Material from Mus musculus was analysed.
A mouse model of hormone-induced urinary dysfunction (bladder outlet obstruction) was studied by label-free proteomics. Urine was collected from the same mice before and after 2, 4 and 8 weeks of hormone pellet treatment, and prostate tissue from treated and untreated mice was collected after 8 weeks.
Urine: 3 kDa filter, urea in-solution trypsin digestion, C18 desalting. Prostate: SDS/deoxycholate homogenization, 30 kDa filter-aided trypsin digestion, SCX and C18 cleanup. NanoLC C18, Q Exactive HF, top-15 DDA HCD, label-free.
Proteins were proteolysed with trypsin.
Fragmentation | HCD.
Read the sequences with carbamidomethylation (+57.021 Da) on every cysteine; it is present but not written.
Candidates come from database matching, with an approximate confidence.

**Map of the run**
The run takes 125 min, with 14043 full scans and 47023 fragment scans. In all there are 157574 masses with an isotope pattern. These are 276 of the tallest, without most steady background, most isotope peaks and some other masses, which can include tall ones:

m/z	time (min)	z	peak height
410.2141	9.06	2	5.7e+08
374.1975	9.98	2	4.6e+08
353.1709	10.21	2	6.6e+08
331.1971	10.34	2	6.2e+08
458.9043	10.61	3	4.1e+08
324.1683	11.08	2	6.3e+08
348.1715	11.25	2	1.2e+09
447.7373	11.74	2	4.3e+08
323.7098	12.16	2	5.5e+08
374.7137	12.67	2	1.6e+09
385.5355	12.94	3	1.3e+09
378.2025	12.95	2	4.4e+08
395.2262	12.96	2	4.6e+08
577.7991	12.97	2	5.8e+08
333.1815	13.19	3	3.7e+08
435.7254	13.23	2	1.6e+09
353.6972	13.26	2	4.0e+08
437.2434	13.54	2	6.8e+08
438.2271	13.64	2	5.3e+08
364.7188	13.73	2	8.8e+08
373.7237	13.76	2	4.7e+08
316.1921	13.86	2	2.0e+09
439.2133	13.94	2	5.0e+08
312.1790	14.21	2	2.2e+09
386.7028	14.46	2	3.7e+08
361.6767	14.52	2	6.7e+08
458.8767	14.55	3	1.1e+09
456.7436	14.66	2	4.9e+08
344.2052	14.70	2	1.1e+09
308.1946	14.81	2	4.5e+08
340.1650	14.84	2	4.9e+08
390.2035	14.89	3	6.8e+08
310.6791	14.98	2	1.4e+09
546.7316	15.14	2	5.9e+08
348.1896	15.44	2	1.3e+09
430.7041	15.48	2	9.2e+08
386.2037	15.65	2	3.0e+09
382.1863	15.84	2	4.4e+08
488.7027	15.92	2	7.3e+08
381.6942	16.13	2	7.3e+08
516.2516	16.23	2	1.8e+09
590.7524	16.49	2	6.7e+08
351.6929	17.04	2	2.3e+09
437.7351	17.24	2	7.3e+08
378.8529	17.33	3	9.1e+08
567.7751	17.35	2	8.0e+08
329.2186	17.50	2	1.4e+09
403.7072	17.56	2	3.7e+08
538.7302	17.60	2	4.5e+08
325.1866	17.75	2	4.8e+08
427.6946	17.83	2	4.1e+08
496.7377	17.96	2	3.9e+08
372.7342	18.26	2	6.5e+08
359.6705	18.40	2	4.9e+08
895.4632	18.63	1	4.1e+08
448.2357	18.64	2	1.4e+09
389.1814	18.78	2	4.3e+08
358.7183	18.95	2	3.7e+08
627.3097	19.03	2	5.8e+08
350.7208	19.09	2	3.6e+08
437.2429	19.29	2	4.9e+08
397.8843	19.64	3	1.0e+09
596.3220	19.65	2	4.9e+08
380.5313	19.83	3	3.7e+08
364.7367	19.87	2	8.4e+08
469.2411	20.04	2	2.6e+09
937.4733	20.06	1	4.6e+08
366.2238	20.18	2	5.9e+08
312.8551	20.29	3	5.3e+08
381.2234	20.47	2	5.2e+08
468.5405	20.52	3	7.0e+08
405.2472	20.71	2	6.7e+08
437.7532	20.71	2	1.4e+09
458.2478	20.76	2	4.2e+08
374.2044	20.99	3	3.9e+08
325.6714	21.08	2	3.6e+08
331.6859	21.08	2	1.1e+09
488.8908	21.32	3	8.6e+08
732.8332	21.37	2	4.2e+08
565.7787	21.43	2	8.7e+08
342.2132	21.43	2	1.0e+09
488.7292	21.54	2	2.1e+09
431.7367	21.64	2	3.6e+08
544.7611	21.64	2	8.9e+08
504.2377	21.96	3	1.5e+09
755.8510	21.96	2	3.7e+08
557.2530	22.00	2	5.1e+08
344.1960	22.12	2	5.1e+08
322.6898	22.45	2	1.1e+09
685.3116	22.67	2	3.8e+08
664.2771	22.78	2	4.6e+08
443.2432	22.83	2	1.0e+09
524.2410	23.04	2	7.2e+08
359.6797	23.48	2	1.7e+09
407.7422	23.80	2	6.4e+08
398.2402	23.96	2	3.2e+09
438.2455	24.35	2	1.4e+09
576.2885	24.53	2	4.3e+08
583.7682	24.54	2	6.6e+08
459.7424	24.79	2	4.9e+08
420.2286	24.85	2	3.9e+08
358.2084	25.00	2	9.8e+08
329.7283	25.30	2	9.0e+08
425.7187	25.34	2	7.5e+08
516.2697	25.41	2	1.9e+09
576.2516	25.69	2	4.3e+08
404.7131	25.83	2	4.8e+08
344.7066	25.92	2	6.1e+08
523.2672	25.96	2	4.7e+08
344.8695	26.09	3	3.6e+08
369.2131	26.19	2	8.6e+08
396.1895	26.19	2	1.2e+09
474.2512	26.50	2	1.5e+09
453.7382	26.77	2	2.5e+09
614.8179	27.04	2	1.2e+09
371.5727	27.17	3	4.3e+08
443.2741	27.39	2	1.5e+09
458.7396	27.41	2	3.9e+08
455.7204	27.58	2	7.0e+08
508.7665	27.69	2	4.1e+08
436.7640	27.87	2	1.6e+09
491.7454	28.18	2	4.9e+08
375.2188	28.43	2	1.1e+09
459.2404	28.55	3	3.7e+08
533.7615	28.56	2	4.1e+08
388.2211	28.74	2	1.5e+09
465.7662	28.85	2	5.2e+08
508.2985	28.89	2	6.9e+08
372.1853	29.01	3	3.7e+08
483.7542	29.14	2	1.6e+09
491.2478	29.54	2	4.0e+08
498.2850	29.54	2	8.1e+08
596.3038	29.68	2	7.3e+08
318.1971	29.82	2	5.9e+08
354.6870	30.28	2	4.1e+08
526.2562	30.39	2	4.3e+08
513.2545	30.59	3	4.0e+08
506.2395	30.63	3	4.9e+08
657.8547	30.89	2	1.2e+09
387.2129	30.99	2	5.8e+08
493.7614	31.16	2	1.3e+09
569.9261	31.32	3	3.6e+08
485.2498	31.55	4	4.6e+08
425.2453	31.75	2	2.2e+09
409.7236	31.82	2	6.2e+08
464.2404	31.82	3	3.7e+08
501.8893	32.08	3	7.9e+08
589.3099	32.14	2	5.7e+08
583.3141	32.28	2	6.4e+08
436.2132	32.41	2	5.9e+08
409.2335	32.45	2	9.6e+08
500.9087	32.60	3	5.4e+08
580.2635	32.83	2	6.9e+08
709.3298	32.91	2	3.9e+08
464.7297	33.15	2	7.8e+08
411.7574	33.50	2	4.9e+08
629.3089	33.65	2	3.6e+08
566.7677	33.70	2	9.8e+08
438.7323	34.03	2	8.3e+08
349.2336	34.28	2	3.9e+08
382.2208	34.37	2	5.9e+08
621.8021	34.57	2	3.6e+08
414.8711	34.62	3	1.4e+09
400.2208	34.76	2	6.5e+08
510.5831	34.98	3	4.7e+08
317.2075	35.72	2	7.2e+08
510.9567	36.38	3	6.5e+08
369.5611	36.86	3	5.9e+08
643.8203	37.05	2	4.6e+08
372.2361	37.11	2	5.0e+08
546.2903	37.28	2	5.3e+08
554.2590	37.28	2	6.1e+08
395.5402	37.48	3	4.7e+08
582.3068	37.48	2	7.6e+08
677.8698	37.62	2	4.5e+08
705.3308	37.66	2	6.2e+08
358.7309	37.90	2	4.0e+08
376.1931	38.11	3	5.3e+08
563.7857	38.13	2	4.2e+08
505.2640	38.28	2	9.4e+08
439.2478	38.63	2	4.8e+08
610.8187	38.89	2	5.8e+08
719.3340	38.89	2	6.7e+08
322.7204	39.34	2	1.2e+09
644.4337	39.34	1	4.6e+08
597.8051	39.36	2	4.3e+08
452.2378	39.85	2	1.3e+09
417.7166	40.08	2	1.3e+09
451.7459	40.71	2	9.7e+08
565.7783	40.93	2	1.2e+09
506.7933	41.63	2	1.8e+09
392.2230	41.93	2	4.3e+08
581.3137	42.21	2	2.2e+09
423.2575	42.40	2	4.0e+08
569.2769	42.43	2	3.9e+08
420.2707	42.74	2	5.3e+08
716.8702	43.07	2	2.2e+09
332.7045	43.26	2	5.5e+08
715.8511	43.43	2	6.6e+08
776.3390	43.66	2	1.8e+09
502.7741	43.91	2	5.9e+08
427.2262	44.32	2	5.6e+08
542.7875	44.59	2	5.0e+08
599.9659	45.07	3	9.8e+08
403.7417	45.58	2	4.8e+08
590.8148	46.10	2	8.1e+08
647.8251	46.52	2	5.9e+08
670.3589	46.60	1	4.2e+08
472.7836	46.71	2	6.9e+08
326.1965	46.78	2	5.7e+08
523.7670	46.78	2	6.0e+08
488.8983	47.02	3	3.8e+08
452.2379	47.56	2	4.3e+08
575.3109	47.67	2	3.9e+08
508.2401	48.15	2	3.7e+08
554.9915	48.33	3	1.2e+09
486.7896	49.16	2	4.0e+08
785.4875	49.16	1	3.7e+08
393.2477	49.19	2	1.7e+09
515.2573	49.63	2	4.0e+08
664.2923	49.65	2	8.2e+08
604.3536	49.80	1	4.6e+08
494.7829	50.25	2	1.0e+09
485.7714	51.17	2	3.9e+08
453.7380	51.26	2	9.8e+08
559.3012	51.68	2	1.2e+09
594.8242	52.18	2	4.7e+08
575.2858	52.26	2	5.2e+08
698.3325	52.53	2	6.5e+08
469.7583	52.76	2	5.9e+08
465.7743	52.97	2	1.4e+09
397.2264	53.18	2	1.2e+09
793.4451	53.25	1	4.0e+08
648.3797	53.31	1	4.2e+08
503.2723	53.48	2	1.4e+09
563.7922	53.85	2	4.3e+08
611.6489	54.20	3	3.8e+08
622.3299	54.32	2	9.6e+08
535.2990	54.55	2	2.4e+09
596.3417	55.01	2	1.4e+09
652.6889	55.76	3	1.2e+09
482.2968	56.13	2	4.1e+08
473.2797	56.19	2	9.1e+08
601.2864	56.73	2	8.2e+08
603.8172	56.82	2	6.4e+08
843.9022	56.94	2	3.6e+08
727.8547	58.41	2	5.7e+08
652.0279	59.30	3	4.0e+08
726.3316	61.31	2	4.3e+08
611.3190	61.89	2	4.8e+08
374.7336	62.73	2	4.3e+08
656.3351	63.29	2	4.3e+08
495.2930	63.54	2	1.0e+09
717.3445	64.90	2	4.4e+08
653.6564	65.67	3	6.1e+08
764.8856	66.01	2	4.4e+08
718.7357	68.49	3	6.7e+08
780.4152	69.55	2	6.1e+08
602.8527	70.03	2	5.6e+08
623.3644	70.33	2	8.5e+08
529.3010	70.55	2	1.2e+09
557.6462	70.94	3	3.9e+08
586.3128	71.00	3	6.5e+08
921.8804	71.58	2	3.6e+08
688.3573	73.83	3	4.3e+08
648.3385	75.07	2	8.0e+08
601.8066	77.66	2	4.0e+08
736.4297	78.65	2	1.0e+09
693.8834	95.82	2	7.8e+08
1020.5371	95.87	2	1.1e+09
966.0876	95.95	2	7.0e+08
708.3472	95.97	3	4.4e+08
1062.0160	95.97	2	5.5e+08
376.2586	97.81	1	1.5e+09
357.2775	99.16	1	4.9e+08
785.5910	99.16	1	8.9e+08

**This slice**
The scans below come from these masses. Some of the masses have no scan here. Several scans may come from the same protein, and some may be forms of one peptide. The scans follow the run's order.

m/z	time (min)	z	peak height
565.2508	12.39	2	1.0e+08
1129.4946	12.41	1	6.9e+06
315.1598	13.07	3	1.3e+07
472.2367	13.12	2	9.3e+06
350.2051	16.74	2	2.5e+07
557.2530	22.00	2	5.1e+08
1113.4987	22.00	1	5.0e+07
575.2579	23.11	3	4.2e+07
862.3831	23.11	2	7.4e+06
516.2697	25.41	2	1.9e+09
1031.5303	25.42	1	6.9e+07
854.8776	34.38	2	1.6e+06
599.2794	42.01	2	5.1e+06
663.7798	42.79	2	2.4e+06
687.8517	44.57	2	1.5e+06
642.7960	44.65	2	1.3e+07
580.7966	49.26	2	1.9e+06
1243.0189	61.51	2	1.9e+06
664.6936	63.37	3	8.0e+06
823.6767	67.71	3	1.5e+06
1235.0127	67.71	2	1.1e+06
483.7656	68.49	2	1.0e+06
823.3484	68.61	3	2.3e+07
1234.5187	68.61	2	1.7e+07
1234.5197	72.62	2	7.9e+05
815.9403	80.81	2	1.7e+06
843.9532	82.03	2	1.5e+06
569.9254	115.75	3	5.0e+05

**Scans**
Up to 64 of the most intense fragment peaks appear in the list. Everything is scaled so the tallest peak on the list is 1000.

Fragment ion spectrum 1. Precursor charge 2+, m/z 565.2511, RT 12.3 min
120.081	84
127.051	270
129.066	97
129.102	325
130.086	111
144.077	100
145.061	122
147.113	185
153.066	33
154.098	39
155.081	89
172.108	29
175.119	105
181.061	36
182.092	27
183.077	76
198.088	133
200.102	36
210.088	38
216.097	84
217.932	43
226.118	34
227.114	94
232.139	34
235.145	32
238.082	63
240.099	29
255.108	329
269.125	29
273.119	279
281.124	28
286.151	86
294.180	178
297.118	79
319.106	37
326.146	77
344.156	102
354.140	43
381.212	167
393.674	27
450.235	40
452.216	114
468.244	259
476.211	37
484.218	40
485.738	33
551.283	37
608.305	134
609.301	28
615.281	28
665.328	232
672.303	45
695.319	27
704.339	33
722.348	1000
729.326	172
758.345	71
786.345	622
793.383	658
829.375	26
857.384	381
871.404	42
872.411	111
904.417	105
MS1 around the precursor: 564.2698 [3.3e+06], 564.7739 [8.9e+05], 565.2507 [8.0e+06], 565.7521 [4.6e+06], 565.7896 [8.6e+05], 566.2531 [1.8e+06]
Peak annotations: imm F at 120.081, b2-H2O at 127.051, int(AG) at 129.066, y1-H2O at 129.102, y1-NH3 at 130.086, b2 at 145.061, y1 at 147.113, int(QA-CO) at 172.108, int(SQ-H2O) at 198.088, int(QA) at 200.102, int(SQ) at 216.097, b3-H2O at 255.108, b3 at 273.119, y2 at 294.180, int(GGGM[Oxidation]) at 319.106, b4-H2O at 326.146, b4 at 344.156, y3 at 381.212, y8++ at 393.674, y4-H2O at 450.235, y4 at 468.244, y10-H2O++ at 484.218, y5-CH4SO at 551.283, y6-CH4SO at 608.305, y5 at 615.281, y7-CH4SO at 665.328, y6 at 672.303, y8-CH4SO at 722.348, y7 at 729.326, y8 at 786.345, y9-CH4SO at 793.383, y9 at 857.384
Plausible peptides: {"GSQAGGGM[Oxidation]SSFK": "confident"}

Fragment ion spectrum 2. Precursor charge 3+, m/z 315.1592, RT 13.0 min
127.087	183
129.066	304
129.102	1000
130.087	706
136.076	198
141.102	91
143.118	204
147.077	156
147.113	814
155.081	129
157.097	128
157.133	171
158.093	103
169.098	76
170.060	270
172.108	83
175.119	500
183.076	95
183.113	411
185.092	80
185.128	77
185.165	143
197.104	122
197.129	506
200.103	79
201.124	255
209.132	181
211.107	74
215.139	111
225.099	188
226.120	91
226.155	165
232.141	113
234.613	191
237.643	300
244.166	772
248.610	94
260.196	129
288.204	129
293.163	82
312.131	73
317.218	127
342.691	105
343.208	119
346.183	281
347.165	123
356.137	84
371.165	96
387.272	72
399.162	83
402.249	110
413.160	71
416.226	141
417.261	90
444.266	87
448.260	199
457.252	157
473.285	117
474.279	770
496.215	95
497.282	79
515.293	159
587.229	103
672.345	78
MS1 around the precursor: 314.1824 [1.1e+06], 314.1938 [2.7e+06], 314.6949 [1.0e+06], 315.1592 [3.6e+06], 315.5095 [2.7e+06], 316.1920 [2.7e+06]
Peak annotations: y1-H2O at 129.102, y1-NH3 at 130.087, y1 at 147.113, a2 at 157.097, b2 at 185.092, b5++ at 248.610, y2 at 260.196, y5++ at 293.163, y3 at 317.218, y4 at 448.260, b5 at 496.215, y6 at 672.345
Plausible peptides: {"PSSSHMGIK": "confident"}

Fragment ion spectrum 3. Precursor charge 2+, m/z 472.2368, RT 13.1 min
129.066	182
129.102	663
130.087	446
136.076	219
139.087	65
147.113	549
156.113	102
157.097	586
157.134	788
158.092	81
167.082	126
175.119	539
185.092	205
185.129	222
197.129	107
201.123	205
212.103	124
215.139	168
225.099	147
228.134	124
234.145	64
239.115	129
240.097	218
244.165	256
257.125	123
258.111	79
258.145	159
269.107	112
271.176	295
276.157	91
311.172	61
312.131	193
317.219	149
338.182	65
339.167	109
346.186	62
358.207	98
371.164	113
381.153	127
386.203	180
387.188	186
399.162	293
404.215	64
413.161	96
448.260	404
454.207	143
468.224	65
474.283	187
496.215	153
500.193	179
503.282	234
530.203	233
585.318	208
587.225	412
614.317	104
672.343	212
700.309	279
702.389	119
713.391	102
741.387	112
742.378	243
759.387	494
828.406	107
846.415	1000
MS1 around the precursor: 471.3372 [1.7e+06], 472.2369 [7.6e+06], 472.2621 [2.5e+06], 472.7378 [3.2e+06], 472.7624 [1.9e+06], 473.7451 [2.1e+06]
Same neutral mass as scan 2, in a different charge state and at about the same time. Recurring here: that scan's b2, b5, y1, y3 and y4.
Peak annotations: y1-H2O at 129.102, y1-NH3 at 130.087, y1 at 147.113, a2 at 157.097, b2-H2O at 167.082, b2 at 185.092, int(SSH) at 312.131, y3 at 317.219, int(SSSH) at 399.162, int(SHMG) at 413.161, y4 at 448.260, a5 at 468.224, b5 at 496.215, y5 at 585.318, y7 at 759.387, y8-H2O at 828.406, y8 at 846.415
Plausible peptides: {"PSSSHMGIK": "confident"}

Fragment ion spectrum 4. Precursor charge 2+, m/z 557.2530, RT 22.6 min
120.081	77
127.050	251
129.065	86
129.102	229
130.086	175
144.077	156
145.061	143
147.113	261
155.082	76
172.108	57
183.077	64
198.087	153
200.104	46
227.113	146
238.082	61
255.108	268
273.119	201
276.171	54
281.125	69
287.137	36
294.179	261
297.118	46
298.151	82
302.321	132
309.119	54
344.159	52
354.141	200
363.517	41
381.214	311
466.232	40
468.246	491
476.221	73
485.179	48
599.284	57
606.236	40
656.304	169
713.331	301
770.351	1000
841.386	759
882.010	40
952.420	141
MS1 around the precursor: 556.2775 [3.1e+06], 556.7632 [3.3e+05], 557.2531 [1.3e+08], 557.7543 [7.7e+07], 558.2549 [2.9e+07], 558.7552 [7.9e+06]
Relative to scan 1, the neutral mass is about 16.00 Da lighter. Recurring here: scan 1's b2, b3, b4, y1, y2, y3 and y4. Shifted by that mass: scan 1's y5 to 599.284, y6 to 656.304, y7 to 713.331, y8 to 770.351, y9 to 841.386.
Peak annotations: imm F at 120.081, b2-H2O at 127.050, int(AG) at 129.065, y1-H2O at 129.102, y1-NH3 at 130.086, b2 at 145.061, y1 at 147.113, int(QA-CO) at 172.108, int(QA) at 200.104, b3-H2O at 255.108, b3 at 273.119, y2-H2O at 276.171, int(SQA) at 287.137, y2 at 294.179, b4 at 344.159, y3 at 381.214, y4 at 468.246, y10-H2O++ at 476.221, y5 at 599.284, y6 at 656.304, y7 at 713.331, y8 at 770.351, y9 at 841.386, y10-NH3 at 952.420
Plausible peptides: {"GSQAGGGMSSFK": "confident"}

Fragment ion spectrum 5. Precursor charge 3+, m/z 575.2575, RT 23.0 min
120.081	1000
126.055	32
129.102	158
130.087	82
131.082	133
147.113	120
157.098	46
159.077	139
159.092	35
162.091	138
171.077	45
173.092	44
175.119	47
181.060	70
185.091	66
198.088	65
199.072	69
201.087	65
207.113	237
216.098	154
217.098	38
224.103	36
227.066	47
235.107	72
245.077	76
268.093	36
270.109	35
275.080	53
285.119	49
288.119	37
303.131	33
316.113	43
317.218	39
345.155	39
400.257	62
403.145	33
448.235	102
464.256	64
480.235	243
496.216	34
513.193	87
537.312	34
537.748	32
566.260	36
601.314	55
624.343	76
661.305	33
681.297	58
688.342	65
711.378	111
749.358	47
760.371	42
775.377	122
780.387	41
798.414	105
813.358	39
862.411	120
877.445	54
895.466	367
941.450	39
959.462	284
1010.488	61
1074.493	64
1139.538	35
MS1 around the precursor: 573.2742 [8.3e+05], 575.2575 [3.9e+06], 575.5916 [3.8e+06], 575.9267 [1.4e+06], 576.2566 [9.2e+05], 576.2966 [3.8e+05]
Peak annotations: imm F at 120.081, y1-H2O at 129.102, y1-NH3 at 130.087, int(SA-CO) at 131.082, y1 at 147.113, int(PS-CO) at 157.098, int(SA) at 159.077, int(AE-CO) at 173.092, int(PS) at 185.091, int(SQ-H2O) at 198.088, int(AE) at 201.087, a2 at 207.113, int(SQ) at 216.098, b2-H2O at 217.098, int(ED-H2O) at 227.066, b2 at 235.107, int(ED) at 245.077, int(SAE-H2O) at 270.109, int(SQS-H2O) at 285.119, int(SAE) at 288.119, int(SQS) at 303.131, int(AED) at 316.113, y3 at 317.218, b3-H2O at 345.155, y4-CH4SO at 400.257, int(SAED) at 403.145, y9-CH4SO++ at 448.235, y4 at 464.256, y9++ at 480.235, int(PSSSH) at 496.216, y5-CH4SO at 537.312, y10++ at 537.748, y5 at 601.314, y6-CH4SO at 624.343, y13++ at 681.297, y6 at 688.342, y7-CH4SO at 711.378, y7 at 775.377, y8-CH4SO at 798.414, y8 at 862.411, y9-CH4SO at 895.466, y9-H2O at 941.450, y9 at 959.462, y10-CH4SO at 1010.488, y10 at 1074.493, y11-CH4SO at 1139.538
Plausible peptides: {"FSQSAEDPSSSHM[Oxidation]GIK": "confident"}

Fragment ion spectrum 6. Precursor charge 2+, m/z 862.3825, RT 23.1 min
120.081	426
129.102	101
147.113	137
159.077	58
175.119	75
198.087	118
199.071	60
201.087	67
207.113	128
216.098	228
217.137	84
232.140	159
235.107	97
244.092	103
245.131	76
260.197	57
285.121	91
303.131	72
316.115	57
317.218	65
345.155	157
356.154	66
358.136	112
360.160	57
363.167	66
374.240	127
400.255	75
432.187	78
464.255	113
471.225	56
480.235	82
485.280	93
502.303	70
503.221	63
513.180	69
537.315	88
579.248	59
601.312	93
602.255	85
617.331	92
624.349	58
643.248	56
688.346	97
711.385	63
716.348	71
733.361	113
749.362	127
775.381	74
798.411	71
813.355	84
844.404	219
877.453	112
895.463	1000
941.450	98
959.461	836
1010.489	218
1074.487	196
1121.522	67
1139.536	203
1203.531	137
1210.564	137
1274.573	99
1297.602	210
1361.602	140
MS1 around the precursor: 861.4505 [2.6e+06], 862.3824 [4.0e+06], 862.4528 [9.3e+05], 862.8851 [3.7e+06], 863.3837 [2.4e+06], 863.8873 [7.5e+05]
The same neutral mass as scan 5, at another charge and at about the same time. Shared peaks include scan 5's y3, y4, y5, y6, y7, y9, y9++ and y10.
Peak annotations: imm F at 120.081, y1-H2O at 129.102, y1 at 147.113, int(SA) at 159.077, int(SQ-H2O) at 198.087, int(AE) at 201.087, a2 at 207.113, int(SQ) at 216.098, b2 at 235.107, y2 at 260.197, int(SQS-H2O) at 285.121, int(SQS) at 303.131, int(AED) at 316.115, y3 at 317.218, b3-H2O at 345.155, b3 at 363.167, y4-CH4SO at 400.255, b4-H2O at 432.187, y4 at 464.255, y9-H2O++ at 471.225, y9++ at 480.235, b5-H2O at 503.221, y5-CH4SO at 537.315, y5 at 601.312, y6-CH4SO at 624.349, int(PSSSHM[Oxidation]) at 643.248, y6 at 688.346, y7 at 775.381, y8-CH4SO at 798.411, y8-H2O at 844.404, y9-CH4SO at 895.463, y9-H2O at 941.450, y9 at 959.461, y10-CH4SO at 1010.489, y10 at 1074.487, y11-CH4SO at 1139.536, y11 at 1203.531, y12-CH4SO at 1210.564, y12 at 1274.573, y13-CH4SO at 1297.602, y13 at 1361.602
Plausible peptides: {"FSQSAEDPSSSHM[Oxidation]GIK": "confident"}

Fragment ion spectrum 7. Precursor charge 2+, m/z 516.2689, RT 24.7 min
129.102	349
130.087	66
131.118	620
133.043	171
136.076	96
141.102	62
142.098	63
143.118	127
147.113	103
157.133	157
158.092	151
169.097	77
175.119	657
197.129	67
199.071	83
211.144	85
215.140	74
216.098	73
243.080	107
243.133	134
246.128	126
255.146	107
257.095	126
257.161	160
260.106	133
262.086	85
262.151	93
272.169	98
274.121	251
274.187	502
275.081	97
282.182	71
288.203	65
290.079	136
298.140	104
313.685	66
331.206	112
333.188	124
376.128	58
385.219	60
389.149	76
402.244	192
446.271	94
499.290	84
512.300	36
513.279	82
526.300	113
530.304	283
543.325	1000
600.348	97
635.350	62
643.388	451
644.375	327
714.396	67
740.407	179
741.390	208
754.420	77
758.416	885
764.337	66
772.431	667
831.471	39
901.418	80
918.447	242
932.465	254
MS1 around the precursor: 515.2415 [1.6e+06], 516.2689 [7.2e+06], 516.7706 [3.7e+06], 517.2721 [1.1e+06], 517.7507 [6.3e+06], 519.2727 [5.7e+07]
Peak annotations: imm C(cam) at 133.043, y1-NH3 at 158.092, y1 at 175.119, int(PL) at 211.144, int(NT) at 216.098, a2 at 246.128, y2 at 262.151, y5++ at 272.169, b2 at 274.121, int(CN) at 275.081, int(PLA) at 282.182, y6-H2O++ at 313.685, y3 at 333.188, int(CNT) at 376.128, y4 at 446.271, y5-NH3 at 526.300, y5 at 543.325, y6 at 644.375, y7-H2O at 740.407, y7-NH3 at 741.390, y7 at 758.416, y8-NH3 at 901.418, y8 at 918.447
Plausible peptides: {"LCNTPLASR": "confident"}

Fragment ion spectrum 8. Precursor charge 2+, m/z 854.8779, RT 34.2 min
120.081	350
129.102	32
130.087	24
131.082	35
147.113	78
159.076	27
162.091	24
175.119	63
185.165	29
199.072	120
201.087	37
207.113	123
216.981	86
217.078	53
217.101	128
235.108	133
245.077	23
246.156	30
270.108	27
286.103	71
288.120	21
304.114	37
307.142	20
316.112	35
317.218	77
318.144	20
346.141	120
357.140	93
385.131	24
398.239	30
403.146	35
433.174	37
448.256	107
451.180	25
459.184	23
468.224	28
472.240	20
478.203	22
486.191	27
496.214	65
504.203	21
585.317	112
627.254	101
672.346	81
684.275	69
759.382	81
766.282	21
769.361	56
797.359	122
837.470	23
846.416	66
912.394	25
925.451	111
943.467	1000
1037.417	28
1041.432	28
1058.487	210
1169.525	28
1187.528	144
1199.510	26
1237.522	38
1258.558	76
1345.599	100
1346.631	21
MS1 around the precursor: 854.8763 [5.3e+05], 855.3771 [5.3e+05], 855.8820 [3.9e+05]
Compared with scan 6, this peptide measures about 15.01 Da lighter. Recurring here: scan 6's b2, y1 and y3.
Peak annotations: imm F at 120.081, y1-H2O at 129.102, y1-NH3 at 130.087, int(SA-CO) at 131.082, y1 at 147.113, int(SA) at 159.076, int(AE) at 201.087, a2 at 207.113, b2-H2O at 217.101, b2 at 235.108, int(ED) at 245.077, int(Q[Deamidated]SA-H2O) at 270.108, int(SQ[Deamidated]S-H2O) at 286.103, int(Q[Deamidated]SA) at 288.120, int(SQ[Deamidated]S) at 304.114, int(AED) at 316.112, y3 at 317.218, b3-H2O at 346.141, int(SAED) at 403.146, b4-H2O at 433.174, y4 at 448.256, b4 at 451.180, y9++ at 472.240, int(PSSSH) at 496.214, b5-H2O at 504.203, y5 at 585.317, int(PSSSHM) at 627.254, y6 at 672.346, y7 at 759.382, b7 at 766.282, y8 at 846.416, y9-H2O at 925.451, y9 at 943.467, b10 at 1037.417, y10 at 1058.487, y11-H2O at 1169.525, y11 at 1187.528, y12 at 1258.558, y13 at 1345.599
Plausible peptides: {"FSQ[Deamidated]SAEDPSSSHMGIK": "confident"}

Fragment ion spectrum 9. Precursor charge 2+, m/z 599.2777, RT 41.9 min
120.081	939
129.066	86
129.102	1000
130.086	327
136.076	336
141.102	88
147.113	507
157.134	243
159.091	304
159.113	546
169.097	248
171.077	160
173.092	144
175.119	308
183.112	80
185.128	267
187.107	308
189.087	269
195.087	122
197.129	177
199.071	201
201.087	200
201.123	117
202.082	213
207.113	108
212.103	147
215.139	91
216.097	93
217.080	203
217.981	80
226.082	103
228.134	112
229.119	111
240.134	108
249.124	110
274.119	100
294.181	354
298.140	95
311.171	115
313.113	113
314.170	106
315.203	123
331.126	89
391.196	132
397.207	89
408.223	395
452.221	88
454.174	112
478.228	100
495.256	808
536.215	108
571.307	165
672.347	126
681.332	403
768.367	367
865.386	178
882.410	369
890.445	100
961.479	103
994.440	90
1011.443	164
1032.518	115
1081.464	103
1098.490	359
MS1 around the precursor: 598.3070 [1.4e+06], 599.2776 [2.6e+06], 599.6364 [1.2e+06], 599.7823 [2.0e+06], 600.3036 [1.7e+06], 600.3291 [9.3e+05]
Peak annotations: imm F at 120.081, y1-H2O at 129.102, y1-NH3 at 130.086, y1 at 147.113, imm W at 159.091, a2 at 159.113, b2-H2O at 169.097, b2 at 187.107, int(SE-CO) at 189.087, int(SE-H2O) at 199.071, int(NS) at 202.082, int(SE) at 217.080, int(SW) at 274.119, y2 at 294.181, b3-H2O at 298.140, int(SEN-H2O) at 313.113, int(SEN) at 331.126, y3-NH3 at 391.196, y3 at 408.223, y4-NH3 at 478.228, y4 at 495.256, y5 at 681.332, y6 at 768.367, y7-NH3 at 865.386, y7 at 882.410, y8 at 1011.443, y9-NH3 at 1081.464, y9 at 1098.490
Plausible peptides: {"VSENSWSNFK": "confident"}

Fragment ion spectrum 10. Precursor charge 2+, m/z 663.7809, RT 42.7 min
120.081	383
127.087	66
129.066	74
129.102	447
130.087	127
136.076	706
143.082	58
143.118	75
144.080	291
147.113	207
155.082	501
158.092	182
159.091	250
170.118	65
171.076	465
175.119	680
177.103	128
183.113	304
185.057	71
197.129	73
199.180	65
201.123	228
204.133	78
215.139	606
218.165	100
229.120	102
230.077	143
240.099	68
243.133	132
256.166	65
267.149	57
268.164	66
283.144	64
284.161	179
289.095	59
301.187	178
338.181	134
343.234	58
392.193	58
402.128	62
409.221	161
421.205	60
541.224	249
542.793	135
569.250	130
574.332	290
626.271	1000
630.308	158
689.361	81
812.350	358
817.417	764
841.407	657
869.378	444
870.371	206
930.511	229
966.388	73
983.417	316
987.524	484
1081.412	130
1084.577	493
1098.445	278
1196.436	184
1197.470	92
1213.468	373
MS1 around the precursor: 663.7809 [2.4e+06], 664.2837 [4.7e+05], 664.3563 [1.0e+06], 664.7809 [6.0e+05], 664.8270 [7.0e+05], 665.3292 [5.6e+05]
Peak annotations: imm Y at 136.076, y1-NH3 at 158.092, imm W at 159.091, y1 at 175.119, a2 at 201.123, b2 at 229.120, int(GCA) at 289.095, y2 at 338.181, y3-NH3 at 392.193, int(DDNG) at 402.128, y3 at 409.221, y4 at 569.250, y5 at 626.271, y6 at 812.350, y7 at 869.378, y8-NH3 at 966.388, y8 at 983.417, y9-NH3 at 1081.412, y9 at 1098.445, y10-NH3 at 1196.436, y10 at 1213.468
Plausible peptides: {"IDDNGWGCAYR": "confident"}

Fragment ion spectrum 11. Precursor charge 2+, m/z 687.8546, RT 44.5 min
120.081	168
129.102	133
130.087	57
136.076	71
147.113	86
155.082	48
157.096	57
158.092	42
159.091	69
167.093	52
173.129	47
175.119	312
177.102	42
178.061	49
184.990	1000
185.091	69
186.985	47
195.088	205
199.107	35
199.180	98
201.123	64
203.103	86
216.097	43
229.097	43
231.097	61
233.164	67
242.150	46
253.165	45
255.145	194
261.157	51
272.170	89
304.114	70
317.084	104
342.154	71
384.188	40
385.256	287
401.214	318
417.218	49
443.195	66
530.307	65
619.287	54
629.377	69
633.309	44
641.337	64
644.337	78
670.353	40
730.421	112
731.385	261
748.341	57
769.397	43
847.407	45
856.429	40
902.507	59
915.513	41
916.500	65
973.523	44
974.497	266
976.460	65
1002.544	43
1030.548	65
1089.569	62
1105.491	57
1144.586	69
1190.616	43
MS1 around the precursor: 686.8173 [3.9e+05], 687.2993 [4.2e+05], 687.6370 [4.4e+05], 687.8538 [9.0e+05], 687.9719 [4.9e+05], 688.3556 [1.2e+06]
Peak annotations: imm F at 120.081, a2 at 157.096, y1-NH3 at 158.092, y1 at 175.119, b2 at 185.091, y2-NH3 at 255.145, y2 at 272.170, b7 at 644.337, y6 at 731.385, y8 at 915.513, y9 at 1002.544, y10 at 1089.569, y11 at 1190.616
Plausible peptides: {"SPTSSAIPFQSPR": "confident"}
Probable second peptide in the scan: TENGGWTVIQNR/2 at m/z 687.84, with b2 at 231.097, y3 at 417.218, y4 at 530.307, y5 at 629.377, y6 at 730.421, y7 at 916.500, y8 at 973.523, y9 at 1030.548, y10 at 1144.586

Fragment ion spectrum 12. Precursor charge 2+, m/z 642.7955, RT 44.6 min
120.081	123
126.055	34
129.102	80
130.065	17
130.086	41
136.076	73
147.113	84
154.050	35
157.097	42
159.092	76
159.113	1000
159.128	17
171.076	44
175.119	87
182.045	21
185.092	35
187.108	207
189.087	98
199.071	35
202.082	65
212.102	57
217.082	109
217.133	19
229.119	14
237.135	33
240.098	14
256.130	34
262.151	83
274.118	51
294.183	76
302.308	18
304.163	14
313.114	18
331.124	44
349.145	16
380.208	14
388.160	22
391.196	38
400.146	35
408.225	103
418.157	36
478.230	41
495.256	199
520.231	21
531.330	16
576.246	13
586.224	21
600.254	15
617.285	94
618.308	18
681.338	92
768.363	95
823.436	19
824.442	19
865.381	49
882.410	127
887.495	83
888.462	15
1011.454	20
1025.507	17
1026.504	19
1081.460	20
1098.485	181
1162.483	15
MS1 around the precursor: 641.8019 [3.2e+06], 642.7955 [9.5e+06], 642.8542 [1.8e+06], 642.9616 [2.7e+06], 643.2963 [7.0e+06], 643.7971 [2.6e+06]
Relative to scan 9, this peptide measures about 87.04 Da heavier. The peaks in common include scan 9's y2, y3, y4, y5, y6, y7, y8 and y9.
Peak annotations: imm F at 120.081, y1-H2O at 129.102, y1-NH3 at 130.086, y1 at 147.113, imm W at 159.092, a2 at 159.113, b2 at 187.108, int(SE-CO) at 189.087, int(SE-H2O) at 199.071, int(NS) at 202.082, int(SE) at 217.082, b3-H2O at 256.130, int(SW) at 274.118, y2 at 294.183, int(SEN-H2O) at 313.114, int(SEN) at 331.124, int(NSW) at 388.160, y3-NH3 at 391.196, y3 at 408.225, int(SENS) at 418.157, y4-NH3 at 478.230, y4 at 495.256, y5 at 681.338, y6 at 768.363, y7-NH3 at 865.381, y7 at 882.410, y8 at 1011.454, y9-NH3 at 1081.460, y9 at 1098.485
Plausible peptides: {"SVSENSWSNFK": "confident"}

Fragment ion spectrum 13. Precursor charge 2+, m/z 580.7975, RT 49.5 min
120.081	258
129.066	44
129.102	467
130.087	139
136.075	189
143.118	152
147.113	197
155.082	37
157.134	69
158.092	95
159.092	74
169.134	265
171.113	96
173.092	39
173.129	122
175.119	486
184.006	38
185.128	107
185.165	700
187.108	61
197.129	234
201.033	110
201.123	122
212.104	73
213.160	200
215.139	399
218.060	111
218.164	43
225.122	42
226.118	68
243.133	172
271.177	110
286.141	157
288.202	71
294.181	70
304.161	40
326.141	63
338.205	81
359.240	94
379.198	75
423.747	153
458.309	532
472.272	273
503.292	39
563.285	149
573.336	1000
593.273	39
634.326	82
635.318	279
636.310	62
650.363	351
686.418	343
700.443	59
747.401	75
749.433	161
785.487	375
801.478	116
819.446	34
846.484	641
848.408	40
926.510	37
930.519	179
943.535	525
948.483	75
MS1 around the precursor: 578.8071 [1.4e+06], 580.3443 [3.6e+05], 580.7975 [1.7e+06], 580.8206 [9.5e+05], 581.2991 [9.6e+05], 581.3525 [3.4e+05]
Peak annotations: imm F at 120.081, y1-NH3 at 158.092, y1 at 175.119, b2 at 218.060, y2-NH3 at 271.177, y2 at 288.202, int(PPV) at 294.181, y7++ at 423.747, y8++ at 472.272, y4 at 503.292, y5 at 650.363, y6 at 749.433, y7 at 846.484, y8-NH3 at 926.510, y8 at 943.535
Plausible peptides: {"GCPPVFNTLR": "confident"}

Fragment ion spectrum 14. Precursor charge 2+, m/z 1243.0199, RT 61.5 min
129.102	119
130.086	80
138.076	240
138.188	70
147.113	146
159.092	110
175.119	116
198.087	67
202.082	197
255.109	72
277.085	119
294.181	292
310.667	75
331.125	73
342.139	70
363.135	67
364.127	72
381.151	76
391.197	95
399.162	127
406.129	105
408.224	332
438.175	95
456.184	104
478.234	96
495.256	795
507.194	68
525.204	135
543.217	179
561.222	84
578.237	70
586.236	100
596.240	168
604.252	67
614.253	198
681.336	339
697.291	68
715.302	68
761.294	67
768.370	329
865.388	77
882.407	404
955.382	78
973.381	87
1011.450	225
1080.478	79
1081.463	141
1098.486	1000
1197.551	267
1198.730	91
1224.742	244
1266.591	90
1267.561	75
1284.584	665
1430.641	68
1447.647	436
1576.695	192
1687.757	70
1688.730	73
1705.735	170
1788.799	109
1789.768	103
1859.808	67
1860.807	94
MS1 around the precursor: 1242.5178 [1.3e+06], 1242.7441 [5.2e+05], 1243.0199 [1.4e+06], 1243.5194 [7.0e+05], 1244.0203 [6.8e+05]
Peak annotations: y1-H2O at 129.102, y1-NH3 at 130.086, y1 at 147.113, imm W at 159.092, int(NS) at 202.082, b4-H2O at 255.109, int(M[Oxidation]E) at 277.085, y2 at 294.181, int(SEN) at 331.125, int(GSAM[Oxidation]) at 363.135, y3-NH3 at 391.197, b6-H2O at 399.162, int(M[Oxidation]EE) at 406.129, y3 at 408.224, b7-H2O at 456.184, y4-NH3 at 478.234, y4 at 495.256, b8-H2O at 543.217, b8 at 561.222, b9-H2O at 614.253, y5 at 681.336, b10-CH4SO at 715.302, b10-H2O at 761.294, y6 at 768.370, y7-NH3 at 865.388, y7 at 882.407, b12-CH4SO at 973.381, y8 at 1011.450, y9-H2O at 1080.478, y9-NH3 at 1081.463, y9 at 1098.486, y10 at 1197.551, y11-NH3 at 1267.561, y11 at 1284.584, y12 at 1447.647, y13 at 1576.695, y14 at 1705.735, y16-CH4SO at 1859.808, y16-CH4SO isotope at 1860.807
Plausible peptides: {"AGGSGSGSAM[Oxidation]EEYSVSENSWSNFK with an M+1 precursor": "confident"}

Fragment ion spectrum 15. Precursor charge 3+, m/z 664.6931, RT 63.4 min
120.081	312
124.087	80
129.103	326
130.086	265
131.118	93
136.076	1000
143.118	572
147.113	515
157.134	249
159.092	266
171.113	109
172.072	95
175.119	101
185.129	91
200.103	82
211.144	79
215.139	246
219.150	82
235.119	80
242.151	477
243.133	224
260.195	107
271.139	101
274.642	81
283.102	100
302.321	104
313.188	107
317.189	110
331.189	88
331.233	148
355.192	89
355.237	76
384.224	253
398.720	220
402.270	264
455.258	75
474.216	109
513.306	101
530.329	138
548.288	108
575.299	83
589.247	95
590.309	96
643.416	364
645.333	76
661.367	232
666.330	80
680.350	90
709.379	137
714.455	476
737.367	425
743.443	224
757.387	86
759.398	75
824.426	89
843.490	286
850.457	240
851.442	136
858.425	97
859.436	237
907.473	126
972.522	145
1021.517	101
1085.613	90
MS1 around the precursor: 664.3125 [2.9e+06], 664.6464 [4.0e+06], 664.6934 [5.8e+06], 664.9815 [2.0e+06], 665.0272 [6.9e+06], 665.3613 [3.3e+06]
Peak annotations: imm F at 120.081, y1-H2O at 129.103, y1-NH3 at 130.086, a2 at 143.118, y1 at 147.113, int(AI-CO) at 157.134, b2 at 171.113, int(GN) at 172.072, int(AI) at 185.129, int(QA) at 200.103, int(PH) at 235.119, int(IQ) at 242.151, y2 at 260.195, int(QAA) at 271.139, int(AIQ) at 313.188, y3 at 331.233, int(AIQA) at 384.224, y4 at 402.270, y5-NH3 at 513.306, y5 at 530.329, b11++ at 575.299, b6 at 590.309, y6 at 643.416, b13-H2O++ at 666.330, int(PHQFLG) at 680.350, a7 at 709.379, y7 at 714.455, b7 at 737.367, y8 at 843.490, b8 at 850.457, b17-NH3++ at 858.425, b9 at 907.473, b10 at 1021.517, y10 at 1085.613
Plausible peptides: {"AVGPHQFLGNQEAIQAAIK": "confident"}

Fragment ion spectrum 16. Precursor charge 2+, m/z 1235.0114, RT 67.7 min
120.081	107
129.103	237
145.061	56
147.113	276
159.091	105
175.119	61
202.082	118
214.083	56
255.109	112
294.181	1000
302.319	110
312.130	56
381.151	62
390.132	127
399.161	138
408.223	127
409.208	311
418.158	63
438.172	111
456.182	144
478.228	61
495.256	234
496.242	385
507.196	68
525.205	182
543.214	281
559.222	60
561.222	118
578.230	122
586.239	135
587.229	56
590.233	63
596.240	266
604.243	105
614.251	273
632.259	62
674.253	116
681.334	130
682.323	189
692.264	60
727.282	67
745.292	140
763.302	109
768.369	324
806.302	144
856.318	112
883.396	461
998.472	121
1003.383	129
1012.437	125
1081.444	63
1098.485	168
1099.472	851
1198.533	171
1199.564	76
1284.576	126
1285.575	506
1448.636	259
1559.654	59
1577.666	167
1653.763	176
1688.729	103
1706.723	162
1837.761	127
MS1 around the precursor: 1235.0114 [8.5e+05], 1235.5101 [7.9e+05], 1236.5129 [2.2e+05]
Against scan 12, the neutral mass is about 1184.43 Da heavier. Recurring here: that scan's y1, y2, y3, y4, y5 and y6.
Peak annotations: imm F at 120.081, y1-H2O at 129.103, int(GS) at 145.061, y1 at 147.113, imm W at 159.091, int(SN) at 202.082, b4-H2O at 255.109, y2 at 294.181, b5-H2O at 312.130, int(MEE) at 390.132, b6-H2O at 399.161, y3 at 408.223, b7-H2O at 456.182, y4-NH3 at 478.228, y4 at 495.256, b8-H2O at 543.214, b8 at 561.222, b9-H2O at 614.251, b9 at 632.259, y5 at 681.334, b10-H2O at 745.292, b10 at 763.302, y6 at 768.369, y7 at 883.396, b12-H2O at 1003.383, y8 at 1012.437, y9-H2O at 1081.444, y9 at 1099.472, y10 at 1198.533, y11 at 1285.575, y12 at 1448.636, y13-H2O at 1559.654, y13 at 1577.666, y14-H2O at 1688.729, y14 at 1706.723, y15 at 1837.761
Plausible peptides: {"AGGSGSGSAMEEYSVSEN[Deamidated]SWSNFK": "fairly confident", "AGGSGSGSAMEEYSVSENSWSN[Deamidated]FK": "doubtful"}

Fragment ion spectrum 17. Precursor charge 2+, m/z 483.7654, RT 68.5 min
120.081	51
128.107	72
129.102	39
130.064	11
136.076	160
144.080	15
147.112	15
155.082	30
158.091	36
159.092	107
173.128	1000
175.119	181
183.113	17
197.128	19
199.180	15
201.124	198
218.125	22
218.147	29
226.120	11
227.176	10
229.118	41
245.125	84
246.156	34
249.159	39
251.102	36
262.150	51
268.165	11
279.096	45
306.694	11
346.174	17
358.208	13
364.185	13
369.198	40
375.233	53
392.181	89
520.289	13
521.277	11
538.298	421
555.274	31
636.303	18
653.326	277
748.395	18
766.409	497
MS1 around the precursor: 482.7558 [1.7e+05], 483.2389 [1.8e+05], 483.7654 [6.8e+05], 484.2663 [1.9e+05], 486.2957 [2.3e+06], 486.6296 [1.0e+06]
Peak annotations: imm Y at 136.076, y1-NH3 at 158.091, a2 at 173.128, y1 at 175.119, b2-H2O at 183.113, int(IL-CO) at 199.180, b2 at 201.124, int(IL) at 227.176, int(LD) at 229.118, y2-NH3 at 245.125, int(DY-CO) at 251.102, y2 at 262.150, int(DY) at 279.096, int(YIS-H2O) at 346.174, y3-NH3 at 358.208, int(YIS) at 364.185, y3 at 375.233, int(LDY) at 392.181, y4-H2O at 520.289, y4 at 538.298, y5-NH3 at 636.303, y5 at 653.326, y6-H2O at 748.395, y6 at 766.409
Plausible peptides: {"SILDYISR": "confident"}

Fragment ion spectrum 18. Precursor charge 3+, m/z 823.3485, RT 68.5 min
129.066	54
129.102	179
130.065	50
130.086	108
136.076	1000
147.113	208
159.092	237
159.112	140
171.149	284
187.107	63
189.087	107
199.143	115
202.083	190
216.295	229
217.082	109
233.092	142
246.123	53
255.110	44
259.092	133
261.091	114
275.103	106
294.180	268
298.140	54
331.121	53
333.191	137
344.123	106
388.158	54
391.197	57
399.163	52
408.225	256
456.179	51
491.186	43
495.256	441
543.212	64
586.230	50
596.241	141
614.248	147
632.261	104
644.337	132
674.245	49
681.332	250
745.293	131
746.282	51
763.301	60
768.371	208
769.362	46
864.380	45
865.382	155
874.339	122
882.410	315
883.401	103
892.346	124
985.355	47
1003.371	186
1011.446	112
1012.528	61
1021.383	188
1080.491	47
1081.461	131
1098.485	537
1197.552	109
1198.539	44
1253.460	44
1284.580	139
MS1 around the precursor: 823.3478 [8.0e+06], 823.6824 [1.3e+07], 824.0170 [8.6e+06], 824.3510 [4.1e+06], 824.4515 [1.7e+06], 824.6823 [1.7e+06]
Relative to scan 16, this peptide measures about 0.98 Da lighter. Recurring here: that scan's b9, b10, y1, y2, y3, y4, y5 and y6. Moved by the same mass: scan 16's y7 to 882.410, y8 to 1011.446, y9 to 1098.485, y10 to 1197.552, y11 to 1284.580.
Peak annotations: b2 at 129.066, y1-H2O at 129.102, y1-NH3 at 130.086, imm Y at 136.076, y1 at 147.113, imm W at 159.092, int(SV-CO) at 159.112, int(SV) at 187.107, int(SE-CO) at 189.087, int(NS) at 202.083, int(SE) at 217.082, b4-H2O at 255.110, int(EE) at 259.092, int(ME) at 261.091, y2 at 294.180, y3-NH3 at 391.197, b6-H2O at 399.163, y3 at 408.225, b7-H2O at 456.179, y4 at 495.256, b8-H2O at 543.212, b9-H2O at 614.248, b9 at 632.261, y5 at 681.332, b10-H2O at 745.293, b10 at 763.301, y6 at 768.371, y7-NH3 at 865.382, b11-H2O at 874.339, y7 at 882.410, b11 at 892.346, b12-H2O at 1003.371, y8 at 1011.446, b12 at 1021.383, y9-NH3 at 1081.461, y9 at 1098.485, y10 at 1197.552, b14-H2O at 1253.460, y11 at 1284.580
Plausible peptides: {"AGGSGSGSAMEEYSVSENSWSNFK": "confident"}

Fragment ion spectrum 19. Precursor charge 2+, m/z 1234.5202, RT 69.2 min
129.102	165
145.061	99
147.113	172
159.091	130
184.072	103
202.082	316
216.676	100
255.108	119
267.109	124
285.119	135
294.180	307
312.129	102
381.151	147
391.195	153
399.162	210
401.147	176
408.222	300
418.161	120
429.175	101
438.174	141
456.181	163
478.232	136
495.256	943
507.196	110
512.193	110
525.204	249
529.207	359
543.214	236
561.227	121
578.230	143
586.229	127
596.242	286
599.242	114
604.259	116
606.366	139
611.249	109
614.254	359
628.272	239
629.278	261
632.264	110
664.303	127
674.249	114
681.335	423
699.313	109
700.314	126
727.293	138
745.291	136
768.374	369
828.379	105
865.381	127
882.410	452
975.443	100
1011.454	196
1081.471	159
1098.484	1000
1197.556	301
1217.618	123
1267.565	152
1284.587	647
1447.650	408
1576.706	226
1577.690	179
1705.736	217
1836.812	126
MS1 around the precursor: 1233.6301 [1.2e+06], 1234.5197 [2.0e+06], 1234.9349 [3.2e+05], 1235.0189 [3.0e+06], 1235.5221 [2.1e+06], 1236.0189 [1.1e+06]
Same neutral mass as scan 18, in a different charge state. Shared peaks include that scan's y4, y5, y6, y7, y8, y9, y10 and y11.
Peak annotations: y1-H2O at 129.102, int(GS) at 145.061, y1 at 147.113, imm W at 159.091, int(NS-H2O) at 184.072, int(NS) at 202.082, b4-H2O at 255.108, y2 at 294.180, b5-H2O at 312.129, y3-NH3 at 391.195, b6-H2O at 399.162, y3 at 408.222, int(SENS) at 418.161, b7-H2O at 456.181, y4-NH3 at 478.232, y4 at 495.256, b8-H2O at 543.214, b8 at 561.227, b9-H2O at 614.254, b9 at 632.264, y5-NH3 at 664.303, y5 at 681.335, b10-H2O at 745.291, y6 at 768.374, y7-NH3 at 865.381, y7 at 882.410, y8 at 1011.454, y9 at 1098.484, y10 at 1197.556, y11-NH3 at 1267.565, y11 at 1284.587, y12 at 1447.650, y13 at 1576.706, y14 at 1705.736
Plausible peptides: {"AGGSGSGSAMEEYSVSENSWSNFK": "confident"}

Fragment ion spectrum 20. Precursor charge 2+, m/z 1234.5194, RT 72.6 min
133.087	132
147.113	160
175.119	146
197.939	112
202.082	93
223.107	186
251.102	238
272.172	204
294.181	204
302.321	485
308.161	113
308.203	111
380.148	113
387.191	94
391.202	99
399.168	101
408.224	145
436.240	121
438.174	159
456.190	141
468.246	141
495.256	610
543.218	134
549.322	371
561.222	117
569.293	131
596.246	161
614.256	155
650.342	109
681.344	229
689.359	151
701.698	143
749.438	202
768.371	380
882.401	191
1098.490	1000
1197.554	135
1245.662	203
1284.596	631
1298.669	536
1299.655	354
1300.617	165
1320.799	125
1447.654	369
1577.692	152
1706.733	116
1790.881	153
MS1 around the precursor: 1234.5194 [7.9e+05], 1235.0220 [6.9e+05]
The same neutral mass as scan 18, at another charge, but 4 min later. Shared peaks include scan 18's y3, y4, y5, y6, y7, y9, y10 and y11.
Peak annotations: y1 at 147.113, int(NS) at 202.082, int(YS-CO) at 223.107, int(YS) at 251.102, y2 at 294.181, int(EYS) at 380.148, y3-NH3 at 391.202, b6-H2O at 399.168, y3 at 408.224, b7-H2O at 456.190, y4 at 495.256, b8-H2O at 543.218, b8 at 561.222, b9-H2O at 614.256, y5 at 681.344, y6 at 768.371, y7 at 882.401, y9 at 1098.490, y10 at 1197.554, y11 at 1284.596, y12 at 1447.654
Plausible peptides: {"AGGSGSGSAMEEYSVSENSWSNFK": "confident"}

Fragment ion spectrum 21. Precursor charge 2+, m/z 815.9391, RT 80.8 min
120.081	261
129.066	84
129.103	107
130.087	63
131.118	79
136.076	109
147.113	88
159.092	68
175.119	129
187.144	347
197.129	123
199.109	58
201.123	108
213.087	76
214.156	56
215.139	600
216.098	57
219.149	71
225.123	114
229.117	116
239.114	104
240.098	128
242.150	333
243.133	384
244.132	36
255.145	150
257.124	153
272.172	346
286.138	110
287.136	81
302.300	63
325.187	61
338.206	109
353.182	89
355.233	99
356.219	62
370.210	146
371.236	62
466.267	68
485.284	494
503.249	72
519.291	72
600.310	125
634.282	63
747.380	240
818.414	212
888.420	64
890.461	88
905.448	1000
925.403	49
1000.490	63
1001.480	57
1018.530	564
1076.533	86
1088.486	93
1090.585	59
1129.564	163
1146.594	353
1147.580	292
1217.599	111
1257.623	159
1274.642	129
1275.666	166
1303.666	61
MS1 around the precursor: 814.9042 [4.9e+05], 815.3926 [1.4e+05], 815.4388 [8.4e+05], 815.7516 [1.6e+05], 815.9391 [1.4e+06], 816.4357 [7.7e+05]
Peak annotations: imm F at 120.081, y1 at 175.119, int(VP) at 197.129, int(IS) at 201.123, int(LQ-CO) at 214.156, a2 at 215.139, b2-H2O at 225.123, int(LQ) at 242.150, b2 at 243.133, y2-NH3 at 255.145, int(QQ) at 257.124, y2 at 272.172, b3-H2O at 338.206, int(LLQ) at 355.233, b3 at 356.219, int(LQQ) at 370.210, y3 at 371.236, b4-H2O at 466.267, y4 at 485.284, y5 at 600.310, y6 at 747.380, y7 at 818.414, y8-NH3 at 888.420, y8 at 905.448, y9 at 1018.530, y10-NH3 at 1129.564, y10 at 1146.594, y11-NH3 at 1257.623, y11 at 1274.642
Plausible peptides: {"ELLQQISAFDNVPR with an M+1 precursor": "fairly confident"}

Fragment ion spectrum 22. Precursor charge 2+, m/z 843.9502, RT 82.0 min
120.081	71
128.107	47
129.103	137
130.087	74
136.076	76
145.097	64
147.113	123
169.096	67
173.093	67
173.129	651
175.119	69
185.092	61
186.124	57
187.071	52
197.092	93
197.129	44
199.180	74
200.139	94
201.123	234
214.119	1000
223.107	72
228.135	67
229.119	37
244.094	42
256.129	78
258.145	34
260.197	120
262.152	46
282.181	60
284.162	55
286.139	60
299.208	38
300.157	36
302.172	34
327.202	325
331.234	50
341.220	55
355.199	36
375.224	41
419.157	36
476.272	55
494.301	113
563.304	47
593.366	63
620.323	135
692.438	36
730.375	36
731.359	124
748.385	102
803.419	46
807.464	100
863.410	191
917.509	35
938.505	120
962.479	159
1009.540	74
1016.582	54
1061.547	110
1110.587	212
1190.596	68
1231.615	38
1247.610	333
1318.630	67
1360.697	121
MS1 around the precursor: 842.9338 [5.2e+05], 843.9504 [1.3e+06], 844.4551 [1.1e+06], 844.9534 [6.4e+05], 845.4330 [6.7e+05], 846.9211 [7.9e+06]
Peak annotations: y1-H2O at 129.103, y1-NH3 at 130.087, y1 at 147.113, a2 at 186.124, int(GE) at 187.071, b2-NH3 at 197.092, int(NI-CO) at 200.139, int(EV-CO) at 201.123, b2 at 214.119, int(NI) at 228.135, int(EV) at 229.119, int(DQ) at 244.094, y2 at 260.197, int(GEV) at 286.139, a3 at 299.208, int(IGE) at 300.157, b3 at 327.202, int(NII) at 341.220, y3 at 375.224, y4 at 476.272, y5 at 563.304, y6 at 620.323, y7-H2O at 730.375, y7-NH3 at 731.359, y7 at 748.385, b8-NH3 at 807.464, y8 at 863.410, y9 at 962.479, y10 at 1061.547, y11 at 1190.596, y12 at 1247.610, y13 at 1360.697
Plausible peptides: {"VNIIGEVVDQGSTDLK": "confident"}

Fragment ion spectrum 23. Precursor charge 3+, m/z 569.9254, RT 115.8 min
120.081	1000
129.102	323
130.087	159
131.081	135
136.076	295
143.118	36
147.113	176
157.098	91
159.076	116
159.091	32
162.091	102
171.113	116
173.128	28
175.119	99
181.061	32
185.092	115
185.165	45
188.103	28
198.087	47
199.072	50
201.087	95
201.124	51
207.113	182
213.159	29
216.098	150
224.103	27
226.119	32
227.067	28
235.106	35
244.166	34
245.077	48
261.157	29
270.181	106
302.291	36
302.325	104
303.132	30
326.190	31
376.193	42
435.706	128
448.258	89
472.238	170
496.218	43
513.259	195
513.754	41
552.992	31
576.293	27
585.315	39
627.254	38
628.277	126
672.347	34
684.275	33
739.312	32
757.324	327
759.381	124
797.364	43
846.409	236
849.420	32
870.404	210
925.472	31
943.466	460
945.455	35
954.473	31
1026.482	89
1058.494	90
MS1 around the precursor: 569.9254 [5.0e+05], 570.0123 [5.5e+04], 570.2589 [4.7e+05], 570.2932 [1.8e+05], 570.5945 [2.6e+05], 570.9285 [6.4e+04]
Relative to scan 8, the neutral mass is about 0.99 Da lighter. The peaks in common include that scan's y4, y5, y6, y7, y8, y9, y9++ and y10.
Peak annotations: imm F at 120.081, y1-H2O at 129.102, y1-NH3 at 130.087, int(SA-CO) at 131.081, int(GI-CO) at 143.118, y1 at 147.113, int(PS-CO) at 157.098, int(SA) at 159.076, int(GI) at 171.113, int(PS) at 185.092, int(SQ-CO) at 188.103, int(SQ-H2O) at 198.087, int(AE) at 201.087, a2 at 207.113, int(SQ) at 216.098, int(ED-H2O) at 227.067, b2 at 235.106, int(ED) at 245.077, int(SQS) at 303.132, y4 at 448.258, y9++ at 472.238, int(PSSSH) at 496.218, y5 at 585.315, int(PSSSHM) at 627.254, y6 at 672.347, y7 at 759.381, y8 at 846.409, y9 at 943.466, y10 at 1058.494
Plausible peptides: {"FSQSAEDPSSSHMGIK": "confident"}

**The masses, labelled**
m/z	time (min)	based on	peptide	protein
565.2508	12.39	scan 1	GSQAGGGM[Oxidation]SSFK	Svs5
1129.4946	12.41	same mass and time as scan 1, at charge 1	GSQAGGGM[Oxidation]SSFK	Svs5
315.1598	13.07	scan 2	PSSSHMGIK	Svs5
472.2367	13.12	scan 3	PSSSHMGIK	Svs5
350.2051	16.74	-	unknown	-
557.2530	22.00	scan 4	GSQAGGGMSSFK	Svs5
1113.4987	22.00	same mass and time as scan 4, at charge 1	GSQAGGGMSSFK	Svs5
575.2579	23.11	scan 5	FSQSAEDPSSSHM[Oxidation]GIK	Svs5
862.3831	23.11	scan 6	FSQSAEDPSSSHM[Oxidation]GIK	Svs5
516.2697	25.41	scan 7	LCNTPLASR	Zfpl1
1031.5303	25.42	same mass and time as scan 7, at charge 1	LCNTPLASR	Zfpl1
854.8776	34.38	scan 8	FSQ[Deamidated]SAEDPSSSHMGIK	Svs5
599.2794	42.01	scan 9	VSENSWSNFK	Svs5
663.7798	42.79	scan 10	IDDNGWGCAYR	Ufsp2
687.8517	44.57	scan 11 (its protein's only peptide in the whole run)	SPTSSAIPFQSPR	Mtus1 (rests on one peptide)
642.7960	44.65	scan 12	SVSENSWSNFK	Svs5
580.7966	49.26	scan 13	GCPPVFNTLR	Naa15
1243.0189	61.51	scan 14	AGGSGSGSAM[Oxidation]EEYSVSENSWSNFK with an M+1 precursor	Svs5
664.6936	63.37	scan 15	AVGPHQFLGNQEAIQAAIK	Bpgm
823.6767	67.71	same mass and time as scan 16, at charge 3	AGGSGSGSAMEEYSVSEN[Deamidated]SWSNFK (site uncertain)	Svs5
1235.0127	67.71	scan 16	AGGSGSGSAMEEYSVSEN[Deamidated]SWSNFK (site uncertain)	Svs5
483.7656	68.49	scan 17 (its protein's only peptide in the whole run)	SILDYISR	ABPBG15_bg17 (A0A089N3E7) (rests on one peptide)
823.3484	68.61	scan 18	AGGSGSGSAMEEYSVSENSWSNFK	Svs5
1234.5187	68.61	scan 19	AGGSGSGSAMEEYSVSENSWSNFK	Svs5
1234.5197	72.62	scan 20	AGGSGSGSAMEEYSVSENSWSNFK	Svs5
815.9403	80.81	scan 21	ELLQQISAFDNVPR with an M+1 precursor	-
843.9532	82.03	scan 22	VNIIGEVVDQGSTDLK	Add3
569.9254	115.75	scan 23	FSQSAEDPSSSHMGIK	Svs5

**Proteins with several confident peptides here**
- Scans 1, 2, 3, 4, 5, 6, 8, 9, 12, 14, 16, 18, 19, 20 and 23: 6 peptides of Seminal vesicle secretory protein 5 (Svs5, P30933). These scans cover residues 26-41, 44-67 and 102-113 of its 122 residues.